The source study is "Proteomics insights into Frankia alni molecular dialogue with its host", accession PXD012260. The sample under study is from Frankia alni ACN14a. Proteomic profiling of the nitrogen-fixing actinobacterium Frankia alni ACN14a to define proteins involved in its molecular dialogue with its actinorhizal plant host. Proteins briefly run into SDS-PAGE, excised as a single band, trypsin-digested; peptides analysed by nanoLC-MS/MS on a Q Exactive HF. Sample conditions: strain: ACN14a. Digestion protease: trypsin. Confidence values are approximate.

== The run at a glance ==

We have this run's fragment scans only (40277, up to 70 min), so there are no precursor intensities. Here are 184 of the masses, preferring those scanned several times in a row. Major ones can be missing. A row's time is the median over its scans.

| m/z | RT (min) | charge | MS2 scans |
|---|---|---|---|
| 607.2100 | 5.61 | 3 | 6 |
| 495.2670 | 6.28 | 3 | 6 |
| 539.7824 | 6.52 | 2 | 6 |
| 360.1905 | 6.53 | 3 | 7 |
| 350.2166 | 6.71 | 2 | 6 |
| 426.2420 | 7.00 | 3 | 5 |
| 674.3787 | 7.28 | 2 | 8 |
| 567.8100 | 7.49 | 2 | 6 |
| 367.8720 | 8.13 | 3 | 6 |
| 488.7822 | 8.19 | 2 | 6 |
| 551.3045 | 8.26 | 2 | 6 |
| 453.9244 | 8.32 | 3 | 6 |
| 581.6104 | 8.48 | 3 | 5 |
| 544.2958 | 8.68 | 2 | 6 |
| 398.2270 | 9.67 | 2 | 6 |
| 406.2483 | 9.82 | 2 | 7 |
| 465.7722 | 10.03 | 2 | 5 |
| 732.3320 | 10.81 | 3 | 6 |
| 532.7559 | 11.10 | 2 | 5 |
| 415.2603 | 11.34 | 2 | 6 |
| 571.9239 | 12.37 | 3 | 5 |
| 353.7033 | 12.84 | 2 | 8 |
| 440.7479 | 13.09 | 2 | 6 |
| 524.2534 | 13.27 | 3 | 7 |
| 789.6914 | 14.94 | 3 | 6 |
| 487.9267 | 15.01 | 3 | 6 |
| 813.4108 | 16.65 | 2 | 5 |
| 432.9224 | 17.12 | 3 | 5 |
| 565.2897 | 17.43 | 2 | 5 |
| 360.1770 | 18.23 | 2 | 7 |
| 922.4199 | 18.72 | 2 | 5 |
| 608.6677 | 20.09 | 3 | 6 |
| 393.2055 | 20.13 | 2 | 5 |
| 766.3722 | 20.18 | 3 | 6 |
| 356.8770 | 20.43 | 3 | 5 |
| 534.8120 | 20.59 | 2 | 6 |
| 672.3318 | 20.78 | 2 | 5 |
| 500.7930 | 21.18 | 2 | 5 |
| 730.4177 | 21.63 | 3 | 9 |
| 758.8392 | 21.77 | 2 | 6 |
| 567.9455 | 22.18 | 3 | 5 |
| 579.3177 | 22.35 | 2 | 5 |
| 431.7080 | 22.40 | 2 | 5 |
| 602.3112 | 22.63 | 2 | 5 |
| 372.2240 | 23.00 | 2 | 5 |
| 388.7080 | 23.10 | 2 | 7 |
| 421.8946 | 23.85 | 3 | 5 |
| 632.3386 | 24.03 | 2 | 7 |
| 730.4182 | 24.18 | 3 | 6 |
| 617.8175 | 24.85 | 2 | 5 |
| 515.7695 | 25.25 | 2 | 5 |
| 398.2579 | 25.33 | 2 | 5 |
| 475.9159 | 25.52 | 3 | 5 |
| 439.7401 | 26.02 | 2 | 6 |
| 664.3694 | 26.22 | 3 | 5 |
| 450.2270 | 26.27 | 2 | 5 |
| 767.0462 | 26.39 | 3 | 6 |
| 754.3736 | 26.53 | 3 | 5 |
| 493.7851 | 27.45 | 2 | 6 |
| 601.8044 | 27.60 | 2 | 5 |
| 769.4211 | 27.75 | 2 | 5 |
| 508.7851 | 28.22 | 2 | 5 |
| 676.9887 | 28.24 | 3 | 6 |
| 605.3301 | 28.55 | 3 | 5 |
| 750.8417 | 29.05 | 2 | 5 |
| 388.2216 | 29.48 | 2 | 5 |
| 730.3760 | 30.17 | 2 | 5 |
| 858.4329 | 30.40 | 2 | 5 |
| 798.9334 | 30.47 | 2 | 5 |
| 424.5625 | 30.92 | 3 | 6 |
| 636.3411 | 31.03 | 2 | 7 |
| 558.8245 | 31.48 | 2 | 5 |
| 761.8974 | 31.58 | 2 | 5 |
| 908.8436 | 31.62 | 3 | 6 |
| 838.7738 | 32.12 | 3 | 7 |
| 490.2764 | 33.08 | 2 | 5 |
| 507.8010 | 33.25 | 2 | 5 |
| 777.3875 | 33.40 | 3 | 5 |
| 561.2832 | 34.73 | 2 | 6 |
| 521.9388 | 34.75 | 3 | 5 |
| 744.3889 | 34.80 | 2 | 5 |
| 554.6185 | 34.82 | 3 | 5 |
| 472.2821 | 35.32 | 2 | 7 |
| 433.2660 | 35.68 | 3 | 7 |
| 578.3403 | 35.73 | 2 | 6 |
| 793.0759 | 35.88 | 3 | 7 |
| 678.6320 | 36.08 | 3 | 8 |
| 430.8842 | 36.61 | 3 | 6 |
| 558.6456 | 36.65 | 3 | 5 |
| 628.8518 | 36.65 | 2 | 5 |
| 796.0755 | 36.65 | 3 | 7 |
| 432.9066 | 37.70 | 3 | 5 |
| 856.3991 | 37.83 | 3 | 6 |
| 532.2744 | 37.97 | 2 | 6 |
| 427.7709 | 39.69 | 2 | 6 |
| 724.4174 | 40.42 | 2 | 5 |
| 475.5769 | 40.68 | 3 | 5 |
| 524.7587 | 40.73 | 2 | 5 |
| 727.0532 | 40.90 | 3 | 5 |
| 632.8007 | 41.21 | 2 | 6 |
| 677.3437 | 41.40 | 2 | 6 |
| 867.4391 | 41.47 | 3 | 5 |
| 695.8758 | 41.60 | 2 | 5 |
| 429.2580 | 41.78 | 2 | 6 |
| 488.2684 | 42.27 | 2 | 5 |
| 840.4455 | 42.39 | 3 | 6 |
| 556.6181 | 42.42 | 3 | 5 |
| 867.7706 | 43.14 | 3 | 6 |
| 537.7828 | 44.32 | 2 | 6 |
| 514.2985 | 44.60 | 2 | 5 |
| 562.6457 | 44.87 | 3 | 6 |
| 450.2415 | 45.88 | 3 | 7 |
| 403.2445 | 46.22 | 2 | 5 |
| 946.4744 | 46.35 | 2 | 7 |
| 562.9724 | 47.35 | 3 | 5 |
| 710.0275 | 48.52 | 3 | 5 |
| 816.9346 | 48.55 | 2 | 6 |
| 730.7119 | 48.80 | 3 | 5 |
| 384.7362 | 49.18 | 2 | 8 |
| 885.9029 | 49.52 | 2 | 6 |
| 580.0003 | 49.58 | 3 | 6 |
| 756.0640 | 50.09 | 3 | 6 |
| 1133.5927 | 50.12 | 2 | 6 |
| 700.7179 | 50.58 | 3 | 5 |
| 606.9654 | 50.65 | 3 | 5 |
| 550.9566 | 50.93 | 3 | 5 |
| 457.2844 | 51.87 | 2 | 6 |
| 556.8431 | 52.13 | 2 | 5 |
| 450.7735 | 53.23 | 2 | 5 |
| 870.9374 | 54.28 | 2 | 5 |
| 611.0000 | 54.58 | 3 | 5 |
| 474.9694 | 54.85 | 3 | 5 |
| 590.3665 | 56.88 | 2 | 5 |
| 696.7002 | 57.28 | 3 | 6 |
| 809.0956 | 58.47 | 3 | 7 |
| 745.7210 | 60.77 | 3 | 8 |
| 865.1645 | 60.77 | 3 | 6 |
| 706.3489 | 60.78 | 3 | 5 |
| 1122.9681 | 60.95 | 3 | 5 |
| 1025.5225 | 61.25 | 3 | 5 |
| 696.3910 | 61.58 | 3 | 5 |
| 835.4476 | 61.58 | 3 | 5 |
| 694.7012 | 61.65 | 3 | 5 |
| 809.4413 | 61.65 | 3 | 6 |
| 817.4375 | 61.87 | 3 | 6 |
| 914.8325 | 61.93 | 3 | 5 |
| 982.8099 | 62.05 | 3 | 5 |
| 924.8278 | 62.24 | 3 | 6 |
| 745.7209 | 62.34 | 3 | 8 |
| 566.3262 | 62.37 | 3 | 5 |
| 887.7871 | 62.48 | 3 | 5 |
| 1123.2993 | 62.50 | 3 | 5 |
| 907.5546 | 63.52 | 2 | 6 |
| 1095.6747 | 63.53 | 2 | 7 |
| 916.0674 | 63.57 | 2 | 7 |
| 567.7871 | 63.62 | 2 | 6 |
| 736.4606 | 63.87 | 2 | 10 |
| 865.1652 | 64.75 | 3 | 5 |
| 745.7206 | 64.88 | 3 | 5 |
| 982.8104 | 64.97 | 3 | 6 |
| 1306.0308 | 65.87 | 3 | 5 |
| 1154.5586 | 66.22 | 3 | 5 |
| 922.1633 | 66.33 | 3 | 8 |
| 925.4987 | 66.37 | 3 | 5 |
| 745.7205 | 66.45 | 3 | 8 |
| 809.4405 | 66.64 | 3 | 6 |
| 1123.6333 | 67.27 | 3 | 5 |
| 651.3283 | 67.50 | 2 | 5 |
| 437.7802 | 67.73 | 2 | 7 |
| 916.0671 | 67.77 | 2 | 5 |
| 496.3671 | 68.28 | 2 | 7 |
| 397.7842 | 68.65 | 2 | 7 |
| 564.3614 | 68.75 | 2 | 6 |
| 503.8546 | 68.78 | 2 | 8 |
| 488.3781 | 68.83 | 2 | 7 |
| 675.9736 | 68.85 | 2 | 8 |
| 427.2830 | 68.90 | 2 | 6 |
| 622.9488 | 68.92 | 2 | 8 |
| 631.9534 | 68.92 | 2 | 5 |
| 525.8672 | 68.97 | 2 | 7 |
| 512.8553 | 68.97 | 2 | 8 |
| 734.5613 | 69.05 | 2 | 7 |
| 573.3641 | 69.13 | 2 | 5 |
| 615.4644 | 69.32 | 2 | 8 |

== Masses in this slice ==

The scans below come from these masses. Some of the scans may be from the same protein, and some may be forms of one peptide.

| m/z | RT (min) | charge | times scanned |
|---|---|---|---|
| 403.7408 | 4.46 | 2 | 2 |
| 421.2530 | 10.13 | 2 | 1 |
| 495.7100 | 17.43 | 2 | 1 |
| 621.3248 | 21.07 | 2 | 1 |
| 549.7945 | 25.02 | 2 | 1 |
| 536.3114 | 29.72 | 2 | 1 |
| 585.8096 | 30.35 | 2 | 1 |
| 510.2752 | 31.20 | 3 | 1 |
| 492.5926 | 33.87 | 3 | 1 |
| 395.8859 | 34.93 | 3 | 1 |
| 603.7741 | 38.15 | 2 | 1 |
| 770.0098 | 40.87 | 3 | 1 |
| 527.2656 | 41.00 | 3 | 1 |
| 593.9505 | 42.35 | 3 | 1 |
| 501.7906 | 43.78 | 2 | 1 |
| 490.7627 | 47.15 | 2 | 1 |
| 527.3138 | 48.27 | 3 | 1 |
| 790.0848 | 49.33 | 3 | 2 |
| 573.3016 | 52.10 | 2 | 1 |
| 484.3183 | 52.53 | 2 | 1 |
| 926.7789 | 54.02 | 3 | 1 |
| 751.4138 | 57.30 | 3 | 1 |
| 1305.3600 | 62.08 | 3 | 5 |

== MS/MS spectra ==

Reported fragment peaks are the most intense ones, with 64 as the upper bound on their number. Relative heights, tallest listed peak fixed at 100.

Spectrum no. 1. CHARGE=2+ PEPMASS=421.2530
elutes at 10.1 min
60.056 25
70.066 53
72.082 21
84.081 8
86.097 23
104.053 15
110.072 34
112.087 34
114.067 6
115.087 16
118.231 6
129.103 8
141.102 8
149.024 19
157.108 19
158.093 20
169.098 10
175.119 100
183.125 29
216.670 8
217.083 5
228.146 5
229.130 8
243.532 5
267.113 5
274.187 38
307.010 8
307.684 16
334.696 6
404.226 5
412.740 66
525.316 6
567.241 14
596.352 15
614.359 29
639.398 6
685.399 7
Ion assignments: y1 175.12 | y4 404.23 | y6 614.36 | y6(2+) 307.68 | y7 685.40 | b2 228.15 | b5 525.32 | b6 596.35 | y1-18 157.11 | y1-17 158.09 | y2-17 229.13 | precursor-17(2+) 412.74 | internal AP-28 141.10 | internal AP 169.10 | Imm-P 70.07 | Imm-L/I 86.10 | Imm-R-17 112.09
Putative IDs:
1. RAPLSAAR, confident, 99%

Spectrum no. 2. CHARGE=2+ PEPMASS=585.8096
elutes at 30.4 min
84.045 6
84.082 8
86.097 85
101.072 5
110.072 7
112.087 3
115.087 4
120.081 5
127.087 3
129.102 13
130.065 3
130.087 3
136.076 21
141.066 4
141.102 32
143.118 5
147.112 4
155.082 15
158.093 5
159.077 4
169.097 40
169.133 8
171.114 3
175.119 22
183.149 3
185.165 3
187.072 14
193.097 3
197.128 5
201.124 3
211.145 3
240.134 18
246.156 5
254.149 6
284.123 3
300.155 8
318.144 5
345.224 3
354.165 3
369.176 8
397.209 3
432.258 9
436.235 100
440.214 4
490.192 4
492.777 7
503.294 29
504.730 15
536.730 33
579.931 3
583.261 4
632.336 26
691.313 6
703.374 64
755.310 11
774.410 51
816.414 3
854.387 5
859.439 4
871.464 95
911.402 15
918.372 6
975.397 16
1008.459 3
Ion assignments: y1 175.12 | y2 246.16 | y3 345.22 | y4 432.26 | y5 503.29 | y6 632.34 | y7 703.37 | y8 774.41 | y9 871.46 | y9(2+) 436.24 | y10(2+) 492.78 | b2 187.07 | b3 300.16 | b4 397.21 | y1-17 158.09 | a2 159.08 | internal PA-28 141.10 | internal VA-28 143.12 | internal PA 169.10 | internal VA 171.11 | internal LP-28 183.15 | internal LP 211.15 | internal PAA 240.13 | internal PAAE 369.18 | internal PAAEA 440.21 | Imm-E-18 84.05 | Imm-L/I 86.10 | Imm-R-17 112.09
Putative IDs:
1. ADLPAAEASVAR, confident, 99%
Probably mixed in: VPGYGDNM[Oxidation]FR (2+, m/z 586.26): b2 197.13 | b3 254.15 | y6 755.31 | y7 918.37 | y8 975.40

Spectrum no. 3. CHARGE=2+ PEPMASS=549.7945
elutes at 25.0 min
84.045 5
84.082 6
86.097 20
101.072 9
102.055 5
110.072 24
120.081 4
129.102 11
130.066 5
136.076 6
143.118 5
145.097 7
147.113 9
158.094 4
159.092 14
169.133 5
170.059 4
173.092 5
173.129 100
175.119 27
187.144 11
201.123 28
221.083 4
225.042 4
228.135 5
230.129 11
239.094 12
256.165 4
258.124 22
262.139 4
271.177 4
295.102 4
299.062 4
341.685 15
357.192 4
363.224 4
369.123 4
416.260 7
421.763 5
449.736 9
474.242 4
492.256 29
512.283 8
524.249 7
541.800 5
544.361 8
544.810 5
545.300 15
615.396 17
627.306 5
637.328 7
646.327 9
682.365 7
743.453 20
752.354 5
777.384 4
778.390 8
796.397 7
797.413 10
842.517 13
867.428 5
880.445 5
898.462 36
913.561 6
Ion assignments: y1 147.11 | y2 262.14 | y4 512.28 | y5 627.31 | y7 797.41 | y8 898.46 | y8(2+) 449.74 | b2 201.12 | y1-18 129.10 | y8-18 880.45 | a2 173.13 | Imm-K-17 84.08 | Imm-L/I 86.10 | Imm-H 110.07
Putative IDs:
1. TVTGLDHLDK, confident, 99%
Probably mixed in: WAVQAAAVRK (2+, m/z 550.32): b2 258.12 | b3 357.19 | y6 615.40 | y7 743.45 | y8 842.52 | y9 913.56

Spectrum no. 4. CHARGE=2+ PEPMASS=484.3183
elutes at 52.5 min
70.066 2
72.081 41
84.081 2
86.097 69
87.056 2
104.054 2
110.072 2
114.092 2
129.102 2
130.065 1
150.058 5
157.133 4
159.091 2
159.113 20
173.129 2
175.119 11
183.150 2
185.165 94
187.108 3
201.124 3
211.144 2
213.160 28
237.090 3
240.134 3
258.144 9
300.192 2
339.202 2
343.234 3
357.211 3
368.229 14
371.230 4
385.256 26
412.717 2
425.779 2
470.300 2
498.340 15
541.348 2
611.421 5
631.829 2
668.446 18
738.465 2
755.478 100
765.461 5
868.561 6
Ion assignments: y1 175.12 | y3 385.26 | y4 498.34 | y5 611.42 | y6 668.45 | y7 755.48 | y8 868.56 | b2 213.16 | b3 300.19 | b4 357.21 | b5 470.30 | y3-17 368.23 | y8-18(2+) 425.78 | b4-18 339.20 | a2 185.17 | internal LS-28 173.13 | internal IP-28 183.15 | internal LS 201.12 | internal IP 211.14 | internal LSG-18 240.13 | internal LSG 258.14 | internal LSGL 371.23 | Imm-P 70.07 | Imm-V 72.08 | Imm-L/I 86.10
Putative IDs:
1. VLSGLIPLR, confident, 99%

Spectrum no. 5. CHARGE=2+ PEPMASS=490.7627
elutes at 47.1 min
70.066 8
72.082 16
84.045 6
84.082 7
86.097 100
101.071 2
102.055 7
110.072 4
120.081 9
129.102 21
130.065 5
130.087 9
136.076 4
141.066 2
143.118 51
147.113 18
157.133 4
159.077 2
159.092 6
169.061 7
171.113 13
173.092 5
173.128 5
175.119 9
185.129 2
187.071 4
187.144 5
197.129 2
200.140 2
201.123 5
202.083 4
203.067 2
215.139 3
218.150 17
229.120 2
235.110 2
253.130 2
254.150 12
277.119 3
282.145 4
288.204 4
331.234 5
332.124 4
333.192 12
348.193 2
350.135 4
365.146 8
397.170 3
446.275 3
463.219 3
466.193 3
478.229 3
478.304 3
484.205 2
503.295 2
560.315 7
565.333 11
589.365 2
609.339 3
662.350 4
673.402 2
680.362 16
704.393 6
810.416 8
Ion assignments: y1 147.11 | y2 218.15 | y3 331.23 | y4 478.30 | y5 565.33 | y6 680.36 | b2 187.07 | y1-18 129.10 | y1-17 130.09 | y2-18 200.14 | y2-17 201.12 | y6-18 662.35 | b2-18 169.06 | b3-18 282.15 | b4-18 397.17 | b5-18 484.21 | a1 102.06 | a2 159.08 | internal GI-28 143.12 | internal LA-28 157.13 | internal GI 171.11 | internal LA 185.13 | internal DS 203.07 | internal ID 229.12 | internal SF 235.11 | internal DSF-18 332.12 | internal SFL 348.19 | internal DSF 350.14 | internal IDSF 463.22 | Imm-E-18 84.05 | Imm-K-17 84.08 | Imm-L/I 86.10 | Imm-F 120.08
Putative IDs:
1. EGIDSFLAK selected as M+1, fairly confident, 90%
2. GLSNYLWK, doubtful, 5%

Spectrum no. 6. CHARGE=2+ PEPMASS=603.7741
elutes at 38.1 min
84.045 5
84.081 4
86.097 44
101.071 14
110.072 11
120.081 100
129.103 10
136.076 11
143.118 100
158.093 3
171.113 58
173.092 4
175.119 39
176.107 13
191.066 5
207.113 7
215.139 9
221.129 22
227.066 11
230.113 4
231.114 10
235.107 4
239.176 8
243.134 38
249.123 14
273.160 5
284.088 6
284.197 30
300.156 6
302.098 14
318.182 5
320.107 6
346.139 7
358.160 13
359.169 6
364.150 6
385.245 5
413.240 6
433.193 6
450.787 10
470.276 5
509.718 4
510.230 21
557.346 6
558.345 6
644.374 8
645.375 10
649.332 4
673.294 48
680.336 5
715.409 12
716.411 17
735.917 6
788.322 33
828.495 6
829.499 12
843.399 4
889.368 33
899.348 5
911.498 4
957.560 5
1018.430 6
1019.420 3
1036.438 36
Ion assignments: y1 175.12 | y4 510.23 | y5 673.29 | y6 788.32 | y7 889.37 | y8 1036.44 | b2 171.11 | b3 318.18 | y1-17 158.09 | y8-18 1018.43 | y8-17 1019.42 | y8-18(2+) 509.72 | a2 143.12 | internal FT-28 221.13 | internal FT-18 231.11 | internal FT 249.12 | internal FTD-18 346.14 | internal FTD 364.15 | Imm-F 120.08 | Imm-Y 136.08
Putative IDs:
1. AVFTDYGYDR, confident, 99%

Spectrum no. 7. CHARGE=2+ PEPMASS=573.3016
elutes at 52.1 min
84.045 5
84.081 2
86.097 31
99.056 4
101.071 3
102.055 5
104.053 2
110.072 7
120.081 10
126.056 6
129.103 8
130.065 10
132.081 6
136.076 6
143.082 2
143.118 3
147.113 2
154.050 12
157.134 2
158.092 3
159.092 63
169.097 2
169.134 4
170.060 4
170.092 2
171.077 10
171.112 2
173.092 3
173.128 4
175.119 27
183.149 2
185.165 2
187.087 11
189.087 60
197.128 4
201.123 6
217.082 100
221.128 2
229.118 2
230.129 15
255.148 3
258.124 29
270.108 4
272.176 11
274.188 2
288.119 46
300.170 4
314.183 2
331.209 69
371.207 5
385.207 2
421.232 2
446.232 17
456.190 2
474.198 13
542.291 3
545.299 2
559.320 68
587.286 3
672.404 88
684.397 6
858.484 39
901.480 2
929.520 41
Ion assignments: y1 175.12 | y2 274.19 | y3 331.21 | y4 446.23 | y5 559.32 | y6 672.40 | y7 858.48 | y8 929.52 | b2 217.08 | b3 288.12 | b4 474.20 | b5 587.29 | y1-17 158.09 | y3-17 314.18 | y5-17 542.29 | y7-17(2+) 421.23 | b3-18 270.11 | b4-18 456.19 | a2 189.09 | internal LD-28 201.12 | internal LD 229.12 | internal AW-28 230.13 | internal AW 258.12 | internal WI-28 272.18 | internal WI 300.17 | internal AWI 371.21 | internal LDGV 385.21 | Imm-E-18 84.05 | Imm-L/I 86.10 | Imm-E 102.06 | Imm-W 159.09
Putative IDs:
1. SEAWILDGVR, confident, 99%

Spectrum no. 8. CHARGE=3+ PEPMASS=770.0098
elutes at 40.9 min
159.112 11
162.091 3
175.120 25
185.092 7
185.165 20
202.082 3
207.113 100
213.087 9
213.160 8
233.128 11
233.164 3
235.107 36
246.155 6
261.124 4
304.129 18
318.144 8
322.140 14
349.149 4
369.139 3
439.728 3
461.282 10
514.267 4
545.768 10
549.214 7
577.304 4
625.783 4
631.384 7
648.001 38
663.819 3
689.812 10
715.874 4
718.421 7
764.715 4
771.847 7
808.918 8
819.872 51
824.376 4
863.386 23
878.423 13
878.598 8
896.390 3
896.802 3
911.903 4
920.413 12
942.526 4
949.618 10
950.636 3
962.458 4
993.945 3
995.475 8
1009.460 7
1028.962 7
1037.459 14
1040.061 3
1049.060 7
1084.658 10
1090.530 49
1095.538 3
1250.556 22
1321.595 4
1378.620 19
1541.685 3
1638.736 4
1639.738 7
Ion assignments: y4 461.28 | y6 631.38 | y7 718.42 | y8(2+) 439.73 | y10 1090.53 | y10(2+) 545.77 | y11 1250.56 | y11(2+) 625.78 | y12 1321.60 | y13 1378.62 | y13(2+) 689.81 | y14 1541.69 | y15 1638.74 | y15(2+) 819.87 | y16(2+) 863.39 | y17(2+) 920.41 | y18(2+) 993.95 | y19(2+) 1037.46 | b2 235.11 | b3 322.14 | y17-17(2+) 911.90 | b3-18 304.13 | a2 207.11 | internal SP 185.09 | internal NS 202.08 | internal PD 213.09 | internal PY-28 233.13 | internal PY 261.12 | internal PYG 318.14 | internal SFN 349.15 | internal PYGAC[Carbamidomethyl] 549.21
Putative IDs:
1. SFSFNSPYGAC[Carbamidomethyl]PDC[Carbamidomethyl]SGIGTRK, confident, 99%

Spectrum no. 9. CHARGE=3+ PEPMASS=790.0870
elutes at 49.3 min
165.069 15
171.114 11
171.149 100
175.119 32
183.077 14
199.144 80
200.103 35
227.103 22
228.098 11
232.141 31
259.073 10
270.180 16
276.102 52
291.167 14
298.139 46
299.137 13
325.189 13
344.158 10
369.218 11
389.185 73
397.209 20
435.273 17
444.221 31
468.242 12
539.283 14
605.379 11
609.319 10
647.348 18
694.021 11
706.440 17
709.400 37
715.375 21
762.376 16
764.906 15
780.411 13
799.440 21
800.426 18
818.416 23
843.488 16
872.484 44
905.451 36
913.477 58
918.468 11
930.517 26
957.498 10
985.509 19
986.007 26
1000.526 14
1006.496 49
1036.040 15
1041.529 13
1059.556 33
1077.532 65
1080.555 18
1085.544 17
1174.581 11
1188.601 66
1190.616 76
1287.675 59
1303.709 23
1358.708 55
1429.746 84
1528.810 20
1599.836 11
Ion assignments: y1 175.12 | y3 435.27 | y5 605.38 | y7 843.49 | y8 930.52 | y9 1059.56 | y10 1188.60 | y11 1287.68 | y12 1358.71 | y13 1429.75 | y13(2+) 715.38 | y14 1528.81 | y14(2+) 764.91 | y15 1599.84 | y15(2+) 800.43 | y17(2+) 913.48 | y19(2+) 985.51 | b2 199.14 | b3 270.18 | b12 1080.56 | a2 171.15 | internal VA 171.11 | internal AQ 200.10 | internal PE 227.10 | internal PEA 298.14 | internal AQGS 344.16 | internal PEAV 397.21 | internal PEAVA 468.24 | internal PEAVAA 539.28 | y19(2+) iso1 986.01
Putative IDs:
1. VVAQGSPEAVAAVEESHTAVFLR selected as M+1, fairly confident, 95%

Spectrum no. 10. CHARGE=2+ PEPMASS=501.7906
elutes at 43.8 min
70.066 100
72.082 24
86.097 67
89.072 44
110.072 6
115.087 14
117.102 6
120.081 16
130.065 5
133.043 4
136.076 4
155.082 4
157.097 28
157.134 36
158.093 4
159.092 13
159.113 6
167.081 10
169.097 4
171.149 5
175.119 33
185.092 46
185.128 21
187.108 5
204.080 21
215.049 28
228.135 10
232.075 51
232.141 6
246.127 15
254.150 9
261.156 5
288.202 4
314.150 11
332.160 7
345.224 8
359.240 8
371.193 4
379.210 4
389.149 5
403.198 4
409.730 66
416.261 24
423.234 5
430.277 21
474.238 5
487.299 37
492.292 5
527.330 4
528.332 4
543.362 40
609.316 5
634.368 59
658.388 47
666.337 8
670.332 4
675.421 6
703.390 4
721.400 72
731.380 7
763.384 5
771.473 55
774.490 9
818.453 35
Ion assignments: y1 175.12 | y2 232.14 | y3 345.22 | y4 416.26 | y5 487.30 | y6 634.37 | y7 721.40 | y8 818.45 | y8(2+) 409.73 | b2 185.13 | y1-17 158.09 | y7-18 703.39 | a2 157.13 | internal PS-28 157.10 | internal PS-18 167.08 | internal AP 169.10 | internal PS 185.09 | internal PSF-18 314.15 | internal PSF 332.16 | internal APSF 403.20 | internal PSFAA 474.24 | Imm-P 70.07 | Imm-L/I 86.10 | Imm-F 120.08
Putative IDs:
1. LAPSFAALGR, confident, 99%
Probably mixed in: AGGAHYLAPGWFTR (3+, m/z 501.92): y3 423.23 | y4 609.32 | y5 666.34 | b7 670.33 | y6 763.38

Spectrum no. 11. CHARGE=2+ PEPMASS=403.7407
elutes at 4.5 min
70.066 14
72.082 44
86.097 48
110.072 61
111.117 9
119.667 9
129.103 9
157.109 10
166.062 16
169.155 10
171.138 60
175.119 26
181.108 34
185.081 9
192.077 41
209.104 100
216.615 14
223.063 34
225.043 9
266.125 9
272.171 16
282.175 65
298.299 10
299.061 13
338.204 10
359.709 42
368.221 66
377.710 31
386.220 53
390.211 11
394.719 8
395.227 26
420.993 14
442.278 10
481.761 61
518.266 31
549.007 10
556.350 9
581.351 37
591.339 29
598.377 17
Ion assignments: y1 175.12 | y2 272.17 | y5 598.38 | y6(2+) 368.22 | b2 209.10 | b3 266.13 | y1-18 157.11 | y5-17 581.35 | y6-17(2+) 359.71 | a2 181.11 | precursor-17(2+) 395.23 | Imm-P 70.07 | Imm-L/I 86.10 | Imm-H 110.07
Putative IDs:
1. AHGLRPR, confident, 98%

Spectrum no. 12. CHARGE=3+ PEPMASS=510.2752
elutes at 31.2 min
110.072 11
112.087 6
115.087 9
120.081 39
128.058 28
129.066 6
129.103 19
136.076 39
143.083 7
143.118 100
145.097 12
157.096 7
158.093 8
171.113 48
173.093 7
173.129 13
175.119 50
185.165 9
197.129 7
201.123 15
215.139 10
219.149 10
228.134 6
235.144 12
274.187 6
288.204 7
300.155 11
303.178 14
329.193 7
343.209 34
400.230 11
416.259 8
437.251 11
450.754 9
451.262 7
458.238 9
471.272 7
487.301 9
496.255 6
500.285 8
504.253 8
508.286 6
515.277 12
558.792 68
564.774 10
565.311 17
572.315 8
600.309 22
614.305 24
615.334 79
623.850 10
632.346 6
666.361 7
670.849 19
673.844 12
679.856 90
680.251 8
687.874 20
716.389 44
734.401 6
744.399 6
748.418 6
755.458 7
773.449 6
Ion assignments: y1 175.12 | y3 303.18 | y4 416.26 | y5 487.30 | y7 744.40 | y8(2+) 450.75 | y9(2+) 515.28 | y10(2+) 558.79 | y11(2+) 615.33 | y12(2+) 679.86 | b2 171.11 | b3 300.16 | y1-17 158.09 | y12-18(2+) 670.85 | a2 143.12 | internal AG 129.07 | internal LS-28 173.13 | internal LS 201.12 | Imm-R-17 112.09
Putative IDs:
1. GLELSEREQAIAGR, confident, 99%

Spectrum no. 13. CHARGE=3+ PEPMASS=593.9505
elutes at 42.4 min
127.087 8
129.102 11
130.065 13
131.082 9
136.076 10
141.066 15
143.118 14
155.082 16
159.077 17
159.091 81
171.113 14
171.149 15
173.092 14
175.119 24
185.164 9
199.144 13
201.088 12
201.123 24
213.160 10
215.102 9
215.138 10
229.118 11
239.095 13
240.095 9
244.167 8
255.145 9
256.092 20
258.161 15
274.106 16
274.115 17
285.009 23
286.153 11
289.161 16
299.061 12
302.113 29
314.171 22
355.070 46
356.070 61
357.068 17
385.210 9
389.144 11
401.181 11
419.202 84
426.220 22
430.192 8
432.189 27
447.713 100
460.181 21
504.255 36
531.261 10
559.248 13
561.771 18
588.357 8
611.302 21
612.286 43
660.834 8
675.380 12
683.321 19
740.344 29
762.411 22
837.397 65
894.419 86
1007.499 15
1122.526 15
Ion assignments: y1 175.12 | y3 289.16 | y4 426.22 | y6 612.29 | y7 683.32 | y8 740.34 | y9 837.40 | y9(2+) 419.20 | y10 894.42 | y10(2+) 447.71 | y11 1007.50 | y11(2+) 504.26 | y12 1122.53 | y12(2+) 561.77 | y13(2+) 611.30 | y14(2+) 660.83 | b2 159.08 | b3 274.11 | b4 460.18 | b5 559.25 | b2-18 141.07 | b3-18 256.09 | a2 131.08 | a4 432.19 | internal GP-28 127.09 | internal IG-28 143.12 | internal GP 155.08 | internal IG 171.11 | internal VV-28 171.15 | internal VV 199.14 | internal DI-28 201.12 | internal VD 215.10 | internal DI 229.12 | internal WV-28 258.16 | internal WV 286.15 | internal DW 302.11 | internal VVD 314.17 | internal VDIG 385.21 | internal SDW 389.14 | internal DWV 401.18 | Imm-W 159.09
Putative IDs:
1. ASDWVVDIGPGAGEHGGR, confident, 99%

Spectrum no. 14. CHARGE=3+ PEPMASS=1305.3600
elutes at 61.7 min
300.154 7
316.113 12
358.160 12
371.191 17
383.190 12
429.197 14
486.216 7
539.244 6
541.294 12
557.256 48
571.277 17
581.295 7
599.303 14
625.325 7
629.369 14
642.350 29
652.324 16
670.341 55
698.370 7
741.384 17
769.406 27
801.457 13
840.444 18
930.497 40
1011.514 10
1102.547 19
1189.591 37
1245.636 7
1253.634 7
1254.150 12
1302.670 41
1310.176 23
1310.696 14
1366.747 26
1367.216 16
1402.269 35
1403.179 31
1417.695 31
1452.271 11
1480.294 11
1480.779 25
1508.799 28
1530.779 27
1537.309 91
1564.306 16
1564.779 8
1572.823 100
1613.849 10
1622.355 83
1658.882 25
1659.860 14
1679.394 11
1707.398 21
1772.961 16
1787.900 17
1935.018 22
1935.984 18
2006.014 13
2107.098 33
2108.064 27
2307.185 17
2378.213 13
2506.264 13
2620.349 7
Ion assignments: none made
Putative IDs: no reliable match

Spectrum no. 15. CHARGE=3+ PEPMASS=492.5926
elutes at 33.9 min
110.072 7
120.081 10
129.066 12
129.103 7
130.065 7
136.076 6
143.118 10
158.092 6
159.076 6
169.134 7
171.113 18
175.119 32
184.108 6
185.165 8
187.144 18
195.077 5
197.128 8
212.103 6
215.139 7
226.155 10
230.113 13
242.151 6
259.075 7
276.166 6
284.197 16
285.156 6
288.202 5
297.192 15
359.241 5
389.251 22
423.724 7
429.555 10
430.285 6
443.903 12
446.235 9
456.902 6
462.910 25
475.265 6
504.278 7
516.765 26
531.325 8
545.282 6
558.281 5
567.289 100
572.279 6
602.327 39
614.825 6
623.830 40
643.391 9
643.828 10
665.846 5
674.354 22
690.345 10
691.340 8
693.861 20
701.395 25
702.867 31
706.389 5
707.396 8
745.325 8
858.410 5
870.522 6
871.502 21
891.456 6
Ion assignments: y1 175.12 | y2 276.17 | y3 389.25 | y4 504.28 | y6 690.35 | y7(2+) 423.72 | y8(2+) 516.77 | y9(2+) 567.29 | y10(2+) 623.83 | y11(2+) 674.35 | y12(2+) 702.87 | b2 129.07 | b3 230.11 | y1-17 158.09 | y9-18(2+) 558.28 | y10-18(2+) 614.83 | y11-17(2+) 665.85 | y12-18(2+) 693.86 | b3-18 212.10 | internal GT 159.08 | internal TL-28 187.14 | internal TL-18 197.13 | internal TL 215.14
Putative IDs:
1. AGTLTWRGEDITR, confident, 99%
Probably mixed in: IGLVGVNGAGK (2+, m/z 492.79): b2 171.11 | b3 284.20 | y5 446.24 | y7 602.33 | y8 701.40 | y10 871.50

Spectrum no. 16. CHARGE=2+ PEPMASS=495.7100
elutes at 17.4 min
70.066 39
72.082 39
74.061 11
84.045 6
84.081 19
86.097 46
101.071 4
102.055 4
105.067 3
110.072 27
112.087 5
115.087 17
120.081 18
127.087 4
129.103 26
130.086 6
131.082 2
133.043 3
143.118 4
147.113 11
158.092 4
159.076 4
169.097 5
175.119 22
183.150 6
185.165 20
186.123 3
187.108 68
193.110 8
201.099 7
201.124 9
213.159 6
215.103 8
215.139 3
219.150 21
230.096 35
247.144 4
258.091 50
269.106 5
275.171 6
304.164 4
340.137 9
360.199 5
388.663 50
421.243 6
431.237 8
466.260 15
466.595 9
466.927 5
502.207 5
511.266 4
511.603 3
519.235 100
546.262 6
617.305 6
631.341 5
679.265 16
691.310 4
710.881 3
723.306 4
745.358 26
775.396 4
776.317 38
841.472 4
Ion assignments: y1 175.12 | y4 519.24 | y5 679.27 | y5(2+) 340.14 | y6 776.32 | y6(2+) 388.66 | b2 215.10 | y1-17 158.09 | y4-17 502.21 | a2 187.11 | internal PC[Carbamidomethyl]-28 230.10 | internal PC[Carbamidomethyl] 258.09 | Imm-P 70.07 | Imm-V 72.08 | Imm-R-17 112.09 | Imm-C(cam) 133.04
Putative IDs:
1. DVPC[Carbamidomethyl]PSC[Carbamidomethyl]R, confident, 98%
Probably mixed in: FVGAAGEANR (2+, m/z 496.25): b2 247.14 | b3 304.16 | y3 360.20 | y5 546.26 | y6 617.31 | y8 745.36

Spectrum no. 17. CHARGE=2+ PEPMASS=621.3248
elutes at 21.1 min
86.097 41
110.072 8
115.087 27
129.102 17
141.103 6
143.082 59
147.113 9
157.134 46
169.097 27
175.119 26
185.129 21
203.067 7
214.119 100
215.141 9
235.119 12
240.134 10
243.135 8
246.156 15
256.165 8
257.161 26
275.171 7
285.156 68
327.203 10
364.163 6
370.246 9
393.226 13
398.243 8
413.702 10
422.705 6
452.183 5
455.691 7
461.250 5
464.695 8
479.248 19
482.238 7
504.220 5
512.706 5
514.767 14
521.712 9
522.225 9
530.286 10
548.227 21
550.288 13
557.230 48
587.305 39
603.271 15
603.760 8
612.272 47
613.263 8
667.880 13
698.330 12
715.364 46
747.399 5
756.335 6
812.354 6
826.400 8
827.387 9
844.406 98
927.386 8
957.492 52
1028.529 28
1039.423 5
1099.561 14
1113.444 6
Ion assignments: y1 175.12 | y2 246.16 | y3 393.23 | y4 530.29 | y5 587.31 | y6 715.36 | y7 844.41 | y7(2+) 422.71 | y8 957.49 | y8(2+) 479.25 | y9 1028.53 | y9(2+) 514.77 | y10 1099.56 | y10(2+) 550.29 | b2 143.08 | b3 214.12 | b4 285.16 | b5 398.24 | y7-18 826.40 | y7-17 827.39 | y7-18(2+) 413.70 | a2 115.09 | a4 257.16 | a5 370.25 | internal AI-28 157.13 | internal AI 185.13 | internal IE-28 215.14 | internal IE 243.14 | internal AAI 256.17 | internal AAAI 327.20 | Imm-L/I 86.10 | Imm-H 110.07
Putative IDs:
1. AAAAIEQGHFAR, confident, 99%

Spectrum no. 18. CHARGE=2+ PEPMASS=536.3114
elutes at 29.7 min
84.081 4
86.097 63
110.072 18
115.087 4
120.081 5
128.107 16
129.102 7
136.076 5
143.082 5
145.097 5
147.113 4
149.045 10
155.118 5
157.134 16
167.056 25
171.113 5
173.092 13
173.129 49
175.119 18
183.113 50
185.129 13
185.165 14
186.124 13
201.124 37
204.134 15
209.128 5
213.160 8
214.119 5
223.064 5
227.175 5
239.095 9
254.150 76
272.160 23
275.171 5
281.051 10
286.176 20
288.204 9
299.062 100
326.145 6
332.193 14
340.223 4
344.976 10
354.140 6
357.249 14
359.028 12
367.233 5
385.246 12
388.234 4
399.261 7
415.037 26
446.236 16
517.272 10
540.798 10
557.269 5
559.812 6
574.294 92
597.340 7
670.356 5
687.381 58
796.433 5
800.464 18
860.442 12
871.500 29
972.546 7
Ion assignments: y1 147.11 | y2 204.13 | y3 275.17 | y4 332.19 | y5 446.24 | y6 517.27 | y7 574.29 | y8 687.38 | y9 800.46 | y10 871.50 | y11 972.55 | b2 201.12 | b3 272.16 | b4 385.25 | y1-18 129.10 | y2-18 186.12 | y7-17 557.27 | y8-17 670.36 | b2-18 183.11 | b3-18 254.15 | b4-18 367.23 | a2 173.13 | a4 357.25 | internal TA-28 145.10 | internal AL-28 157.13 | internal LG 171.11 | internal TA 173.09 | internal AL 185.13 | internal LL 227.18 | internal TAL 286.18 | internal TALL 399.26 | Imm-K-17 84.08 | Imm-L/I 86.10
Putative IDs:
1. VTALLGANGAGK, confident, 99%

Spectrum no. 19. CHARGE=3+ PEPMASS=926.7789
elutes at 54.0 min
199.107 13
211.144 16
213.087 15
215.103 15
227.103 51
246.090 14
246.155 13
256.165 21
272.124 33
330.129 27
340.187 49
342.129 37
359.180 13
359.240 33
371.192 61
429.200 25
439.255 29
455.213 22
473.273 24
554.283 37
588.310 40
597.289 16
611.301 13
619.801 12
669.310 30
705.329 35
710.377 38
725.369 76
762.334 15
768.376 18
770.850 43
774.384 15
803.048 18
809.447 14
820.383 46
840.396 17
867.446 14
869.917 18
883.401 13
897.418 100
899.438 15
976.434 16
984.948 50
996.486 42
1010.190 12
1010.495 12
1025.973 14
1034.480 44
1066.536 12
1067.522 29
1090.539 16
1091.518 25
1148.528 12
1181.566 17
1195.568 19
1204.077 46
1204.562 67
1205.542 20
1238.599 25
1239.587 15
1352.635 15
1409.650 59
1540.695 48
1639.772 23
Ion assignments: y2 246.16 | y3 359.24 | y6 588.31 | y7 725.37 | y8 840.40 | y9 897.42 | y10 996.49 | y11 1067.52 | y12 1181.57 | y13(2+) 619.80 | y14 1352.64 | y15 1409.65 | y15(2+) 705.33 | y16 1540.70 | y16(2+) 770.85 | y17 1639.77 | y17(2+) 820.38 | y18(2+) 869.92 | y20(2+) 984.95 | y21(2+) 1034.48 | y24(2+) 1204.08 | b3 256.17 | b4 371.19 | b6 597.29 | b7 710.38 | b8 809.45 | y16-17(2+) 762.33 | y20-17(2+) 976.43 | y21-17(2+) 1025.97 | internal PE-28 199.11 | internal DP 213.09 | internal VD 215.10 | internal PE 227.10 | internal GVD 272.12 | internal VDD 330.13 | internal PEL 340.19 | internal DPE 342.13 | internal VDDV 429.20 | internal PELV 439.26 | internal DPEL 455.21 | internal PELVD 554.28 | internal PELVDD 669.31
Putative IDs:
1. VGVDPELVDDVVMGNGNAVGDHGGDIAR selected as M+1, confident, 99%

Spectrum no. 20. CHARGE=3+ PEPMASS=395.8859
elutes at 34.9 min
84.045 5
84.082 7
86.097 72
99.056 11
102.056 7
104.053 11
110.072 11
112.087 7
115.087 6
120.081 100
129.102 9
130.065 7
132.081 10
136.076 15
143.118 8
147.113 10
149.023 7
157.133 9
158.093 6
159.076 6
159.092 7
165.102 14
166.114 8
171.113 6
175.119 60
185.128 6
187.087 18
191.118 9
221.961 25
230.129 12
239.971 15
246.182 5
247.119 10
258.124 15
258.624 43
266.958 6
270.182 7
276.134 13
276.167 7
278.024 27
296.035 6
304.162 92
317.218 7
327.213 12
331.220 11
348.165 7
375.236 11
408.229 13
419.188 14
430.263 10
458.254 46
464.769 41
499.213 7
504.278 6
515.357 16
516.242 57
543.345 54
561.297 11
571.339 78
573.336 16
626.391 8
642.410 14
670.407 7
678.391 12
Ion assignments: y1 175.12 | y2 304.16 | y3 419.19 | y4 516.24 | y4(2+) 258.62 | b3 327.21 | b4 458.25 | b5 571.34 | b6 670.41 | y1-17 158.09 | y4-17 499.21 | b2-17(2+) 99.06 | a5 543.35 | a6 642.41 | internal GL-28 143.12 | internal GL 171.11 | Imm-E-18 84.05 | Imm-L/I 86.10 | Imm-E 102.06 | Imm-M 104.05 | Imm-R-17 112.09
Putative IDs:
1. RGLMLVPDER, confident, 99%

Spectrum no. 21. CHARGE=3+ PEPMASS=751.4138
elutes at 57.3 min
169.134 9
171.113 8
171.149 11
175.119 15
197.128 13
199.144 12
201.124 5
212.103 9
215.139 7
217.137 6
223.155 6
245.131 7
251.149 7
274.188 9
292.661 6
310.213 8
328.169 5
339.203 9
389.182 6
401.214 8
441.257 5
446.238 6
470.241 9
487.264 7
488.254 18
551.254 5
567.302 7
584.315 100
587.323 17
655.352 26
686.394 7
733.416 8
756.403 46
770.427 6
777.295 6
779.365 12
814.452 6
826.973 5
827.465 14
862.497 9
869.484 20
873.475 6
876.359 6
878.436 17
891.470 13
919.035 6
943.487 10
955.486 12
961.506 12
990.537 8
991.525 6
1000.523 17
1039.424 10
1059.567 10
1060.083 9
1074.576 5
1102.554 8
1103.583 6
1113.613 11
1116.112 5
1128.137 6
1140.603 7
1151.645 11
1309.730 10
Ion assignments: y1 175.12 | y5 487.26 | y6 584.32 | y6(2+) 292.66 | y7 655.35 | y8 756.40 | y9 869.48 | y10 1000.52 | y11 1113.61 | y13 1309.73 | b2 199.14 | b5 488.25 | b6 587.32 | b7 686.39 | b9 814.45 | b10 943.49 | b5-18 470.24 | a2 171.15 | internal PV-28 169.13 | internal AV 171.11 | internal PV 197.13 | internal LT 215.14 | internal IM-28 217.14 | internal IM 245.13 | internal PVI 310.21
Putative IDs:
1. VVMSAVVGAEPVIMLTAPGPASR, fairly confident, 90%

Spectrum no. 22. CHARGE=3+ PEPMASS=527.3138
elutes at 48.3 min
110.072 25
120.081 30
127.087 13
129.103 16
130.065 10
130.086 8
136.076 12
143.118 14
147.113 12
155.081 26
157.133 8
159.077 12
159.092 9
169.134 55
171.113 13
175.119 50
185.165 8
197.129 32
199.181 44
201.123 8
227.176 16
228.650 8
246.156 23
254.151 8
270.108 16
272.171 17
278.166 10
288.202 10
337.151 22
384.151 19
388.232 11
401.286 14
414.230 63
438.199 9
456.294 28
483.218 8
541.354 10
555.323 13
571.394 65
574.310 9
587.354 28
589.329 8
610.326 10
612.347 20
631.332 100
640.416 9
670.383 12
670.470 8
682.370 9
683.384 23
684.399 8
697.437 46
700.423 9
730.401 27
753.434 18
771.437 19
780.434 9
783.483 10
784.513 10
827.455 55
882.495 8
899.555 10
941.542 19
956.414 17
Ion assignments: none made
Putative IDs: no reliable match
Seems to contain ions of: LLPVGWAAAR (2+, m/z 527.31): y1 175.12 | b2 227.18 | y2 246.16 | y4 388.23 | y5 574.31 | y6 631.33 | y7 730.40 | y8 827.46

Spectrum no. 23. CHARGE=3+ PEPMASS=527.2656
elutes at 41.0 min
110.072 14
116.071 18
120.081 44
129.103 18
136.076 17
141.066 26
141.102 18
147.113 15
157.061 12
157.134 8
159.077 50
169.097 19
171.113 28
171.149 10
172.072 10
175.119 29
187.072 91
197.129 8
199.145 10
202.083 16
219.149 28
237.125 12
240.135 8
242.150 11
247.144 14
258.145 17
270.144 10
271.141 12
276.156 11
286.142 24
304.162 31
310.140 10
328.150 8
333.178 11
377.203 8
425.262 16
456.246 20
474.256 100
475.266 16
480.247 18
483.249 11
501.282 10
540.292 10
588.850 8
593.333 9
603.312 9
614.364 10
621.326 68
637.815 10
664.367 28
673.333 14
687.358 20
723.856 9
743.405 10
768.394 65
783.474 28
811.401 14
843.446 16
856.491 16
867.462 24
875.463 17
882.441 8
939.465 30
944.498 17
Ion assignments: y1 175.12 | y3 425.26 | y4 540.29 | y5 687.36 | y7 843.45 | y8 944.50 | b2 202.08 | a3 271.14 | Imm-H 110.07 | Imm-F 120.08 | Imm-Y 136.08
Putative IDs:
1. SNPATYTGVFDHIR selected as M+2, fairly confident, 90%

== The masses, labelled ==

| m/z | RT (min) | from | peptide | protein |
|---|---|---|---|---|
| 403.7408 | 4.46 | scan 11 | AHGLRPR | Beta-ketoadipyl CoA thiolase with thiolase-like domain, phenylacetic acid metabolism (Q0RL69) |
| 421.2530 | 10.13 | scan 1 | RAPLSAAR | Acetyltransferase, GNAT family (Q0RB54) |
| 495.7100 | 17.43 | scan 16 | DVPC[Carbamidomethyl]PSC[Carbamidomethyl]R | uvrA |
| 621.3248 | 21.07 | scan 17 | AAAAIEQGHFAR | Beta-ketoadipyl CoA thiolase with thiolase-like domain, phenylacetic acid metabolism (Q0RL69) |
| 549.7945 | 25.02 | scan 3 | TVTGLDHLDK | uvrA |
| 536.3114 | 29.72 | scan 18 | VTALLGANGAGK | ABC transporter ATP-binding protein (Q0RQN4) |
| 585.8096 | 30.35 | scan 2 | ADLPAAEASVAR | Acetyltransferase, GNAT family (Q0RB54) |
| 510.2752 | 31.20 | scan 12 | GLELSEREQAIAGR | uvrA |
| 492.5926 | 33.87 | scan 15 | AGTLTWRGEDITR | ABC transporter ATP-binding protein (Q0RQN4) |
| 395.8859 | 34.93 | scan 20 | RGLMLVPDER | ABC transporter ATP-binding protein (Q0RQN4) |
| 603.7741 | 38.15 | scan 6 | AVFTDYGYDR | Beta-ketoadipyl CoA thiolase with thiolase-like domain, phenylacetic acid metabolism (Q0RL69) |
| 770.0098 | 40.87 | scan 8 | SFSFNSPYGAC[Carbamidomethyl]PDC[Carbamidomethyl]SGIGTRK | uvrA |
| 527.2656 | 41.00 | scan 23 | SNPATYTGVFDHIR selected as M+2 | uvrA |
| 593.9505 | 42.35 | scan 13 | ASDWVVDIGPGAGEHGGR | uvrA |
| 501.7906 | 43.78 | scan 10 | LAPSFAALGR | Beta-ketoadipyl CoA thiolase with thiolase-like domain, phenylacetic acid metabolism (Q0RL69) |
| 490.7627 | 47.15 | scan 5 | EGIDSFLAK selected as M+1 | - |
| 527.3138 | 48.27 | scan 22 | no label | - |
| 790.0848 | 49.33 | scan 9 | VVAQGSPEAVAAVEESHTAVFLR selected as M+1 | uvrA |
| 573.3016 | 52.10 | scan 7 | SEAWILDGVR | Beta-ketoadipyl CoA thiolase with thiolase-like domain, phenylacetic acid metabolism (Q0RL69) |
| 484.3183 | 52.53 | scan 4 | VLSGLIPLR | ABC transporter ATP-binding protein (Q0RQN4) |
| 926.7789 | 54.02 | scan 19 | VGVDPELVDDVVMGNGNAVGDHGGDIAR selected as M+1 | Beta-ketoadipyl CoA thiolase with thiolase-like domain, phenylacetic acid metabolism (Q0RL69) |
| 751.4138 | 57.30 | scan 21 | VVMSAVVGAEPVIMLTAPGPASR | Beta-ketoadipyl CoA thiolase with thiolase-like domain, phenylacetic acid metabolism (Q0RL69) |
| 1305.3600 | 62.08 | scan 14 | no label | - |

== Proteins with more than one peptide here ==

- Scans 1 and 2: 2 peptides of Acetyltransferase, GNAT family (FRAAL6711, Q0RB54). These scans cover residues 19-30 and 279-286 of its 302 residues.
- Scans 3, 8, 9, 12, 13, 16 and 23: 7 peptides of UvrABC system protein A (uvrA, Q0RGZ8). These scans cover residues 265-285, 403-410, 445-458, 553-570, 674-683, 698-711 and 914-936 of its 970 residues.
- Scans 4, 15, 18 and 20: 4 peptides of ABC transporter ATP-binding protein (FRAAL1483, Q0RQN4). These scans cover residues 35-46, 52-73 and 82-91 of its 232 residues.
- Scans 6, 7, 10, 11, 17, 19 and 21: 7 peptides of Beta-ketoadipyl CoA thiolase with thiolase-like domain, phenylacetic acid metabolism (FRAAL3092, Q0RL69). These scans cover residues 2-11, 43-70, 178-189, 221-240, 285-291 and 294-316 of its 411 residues.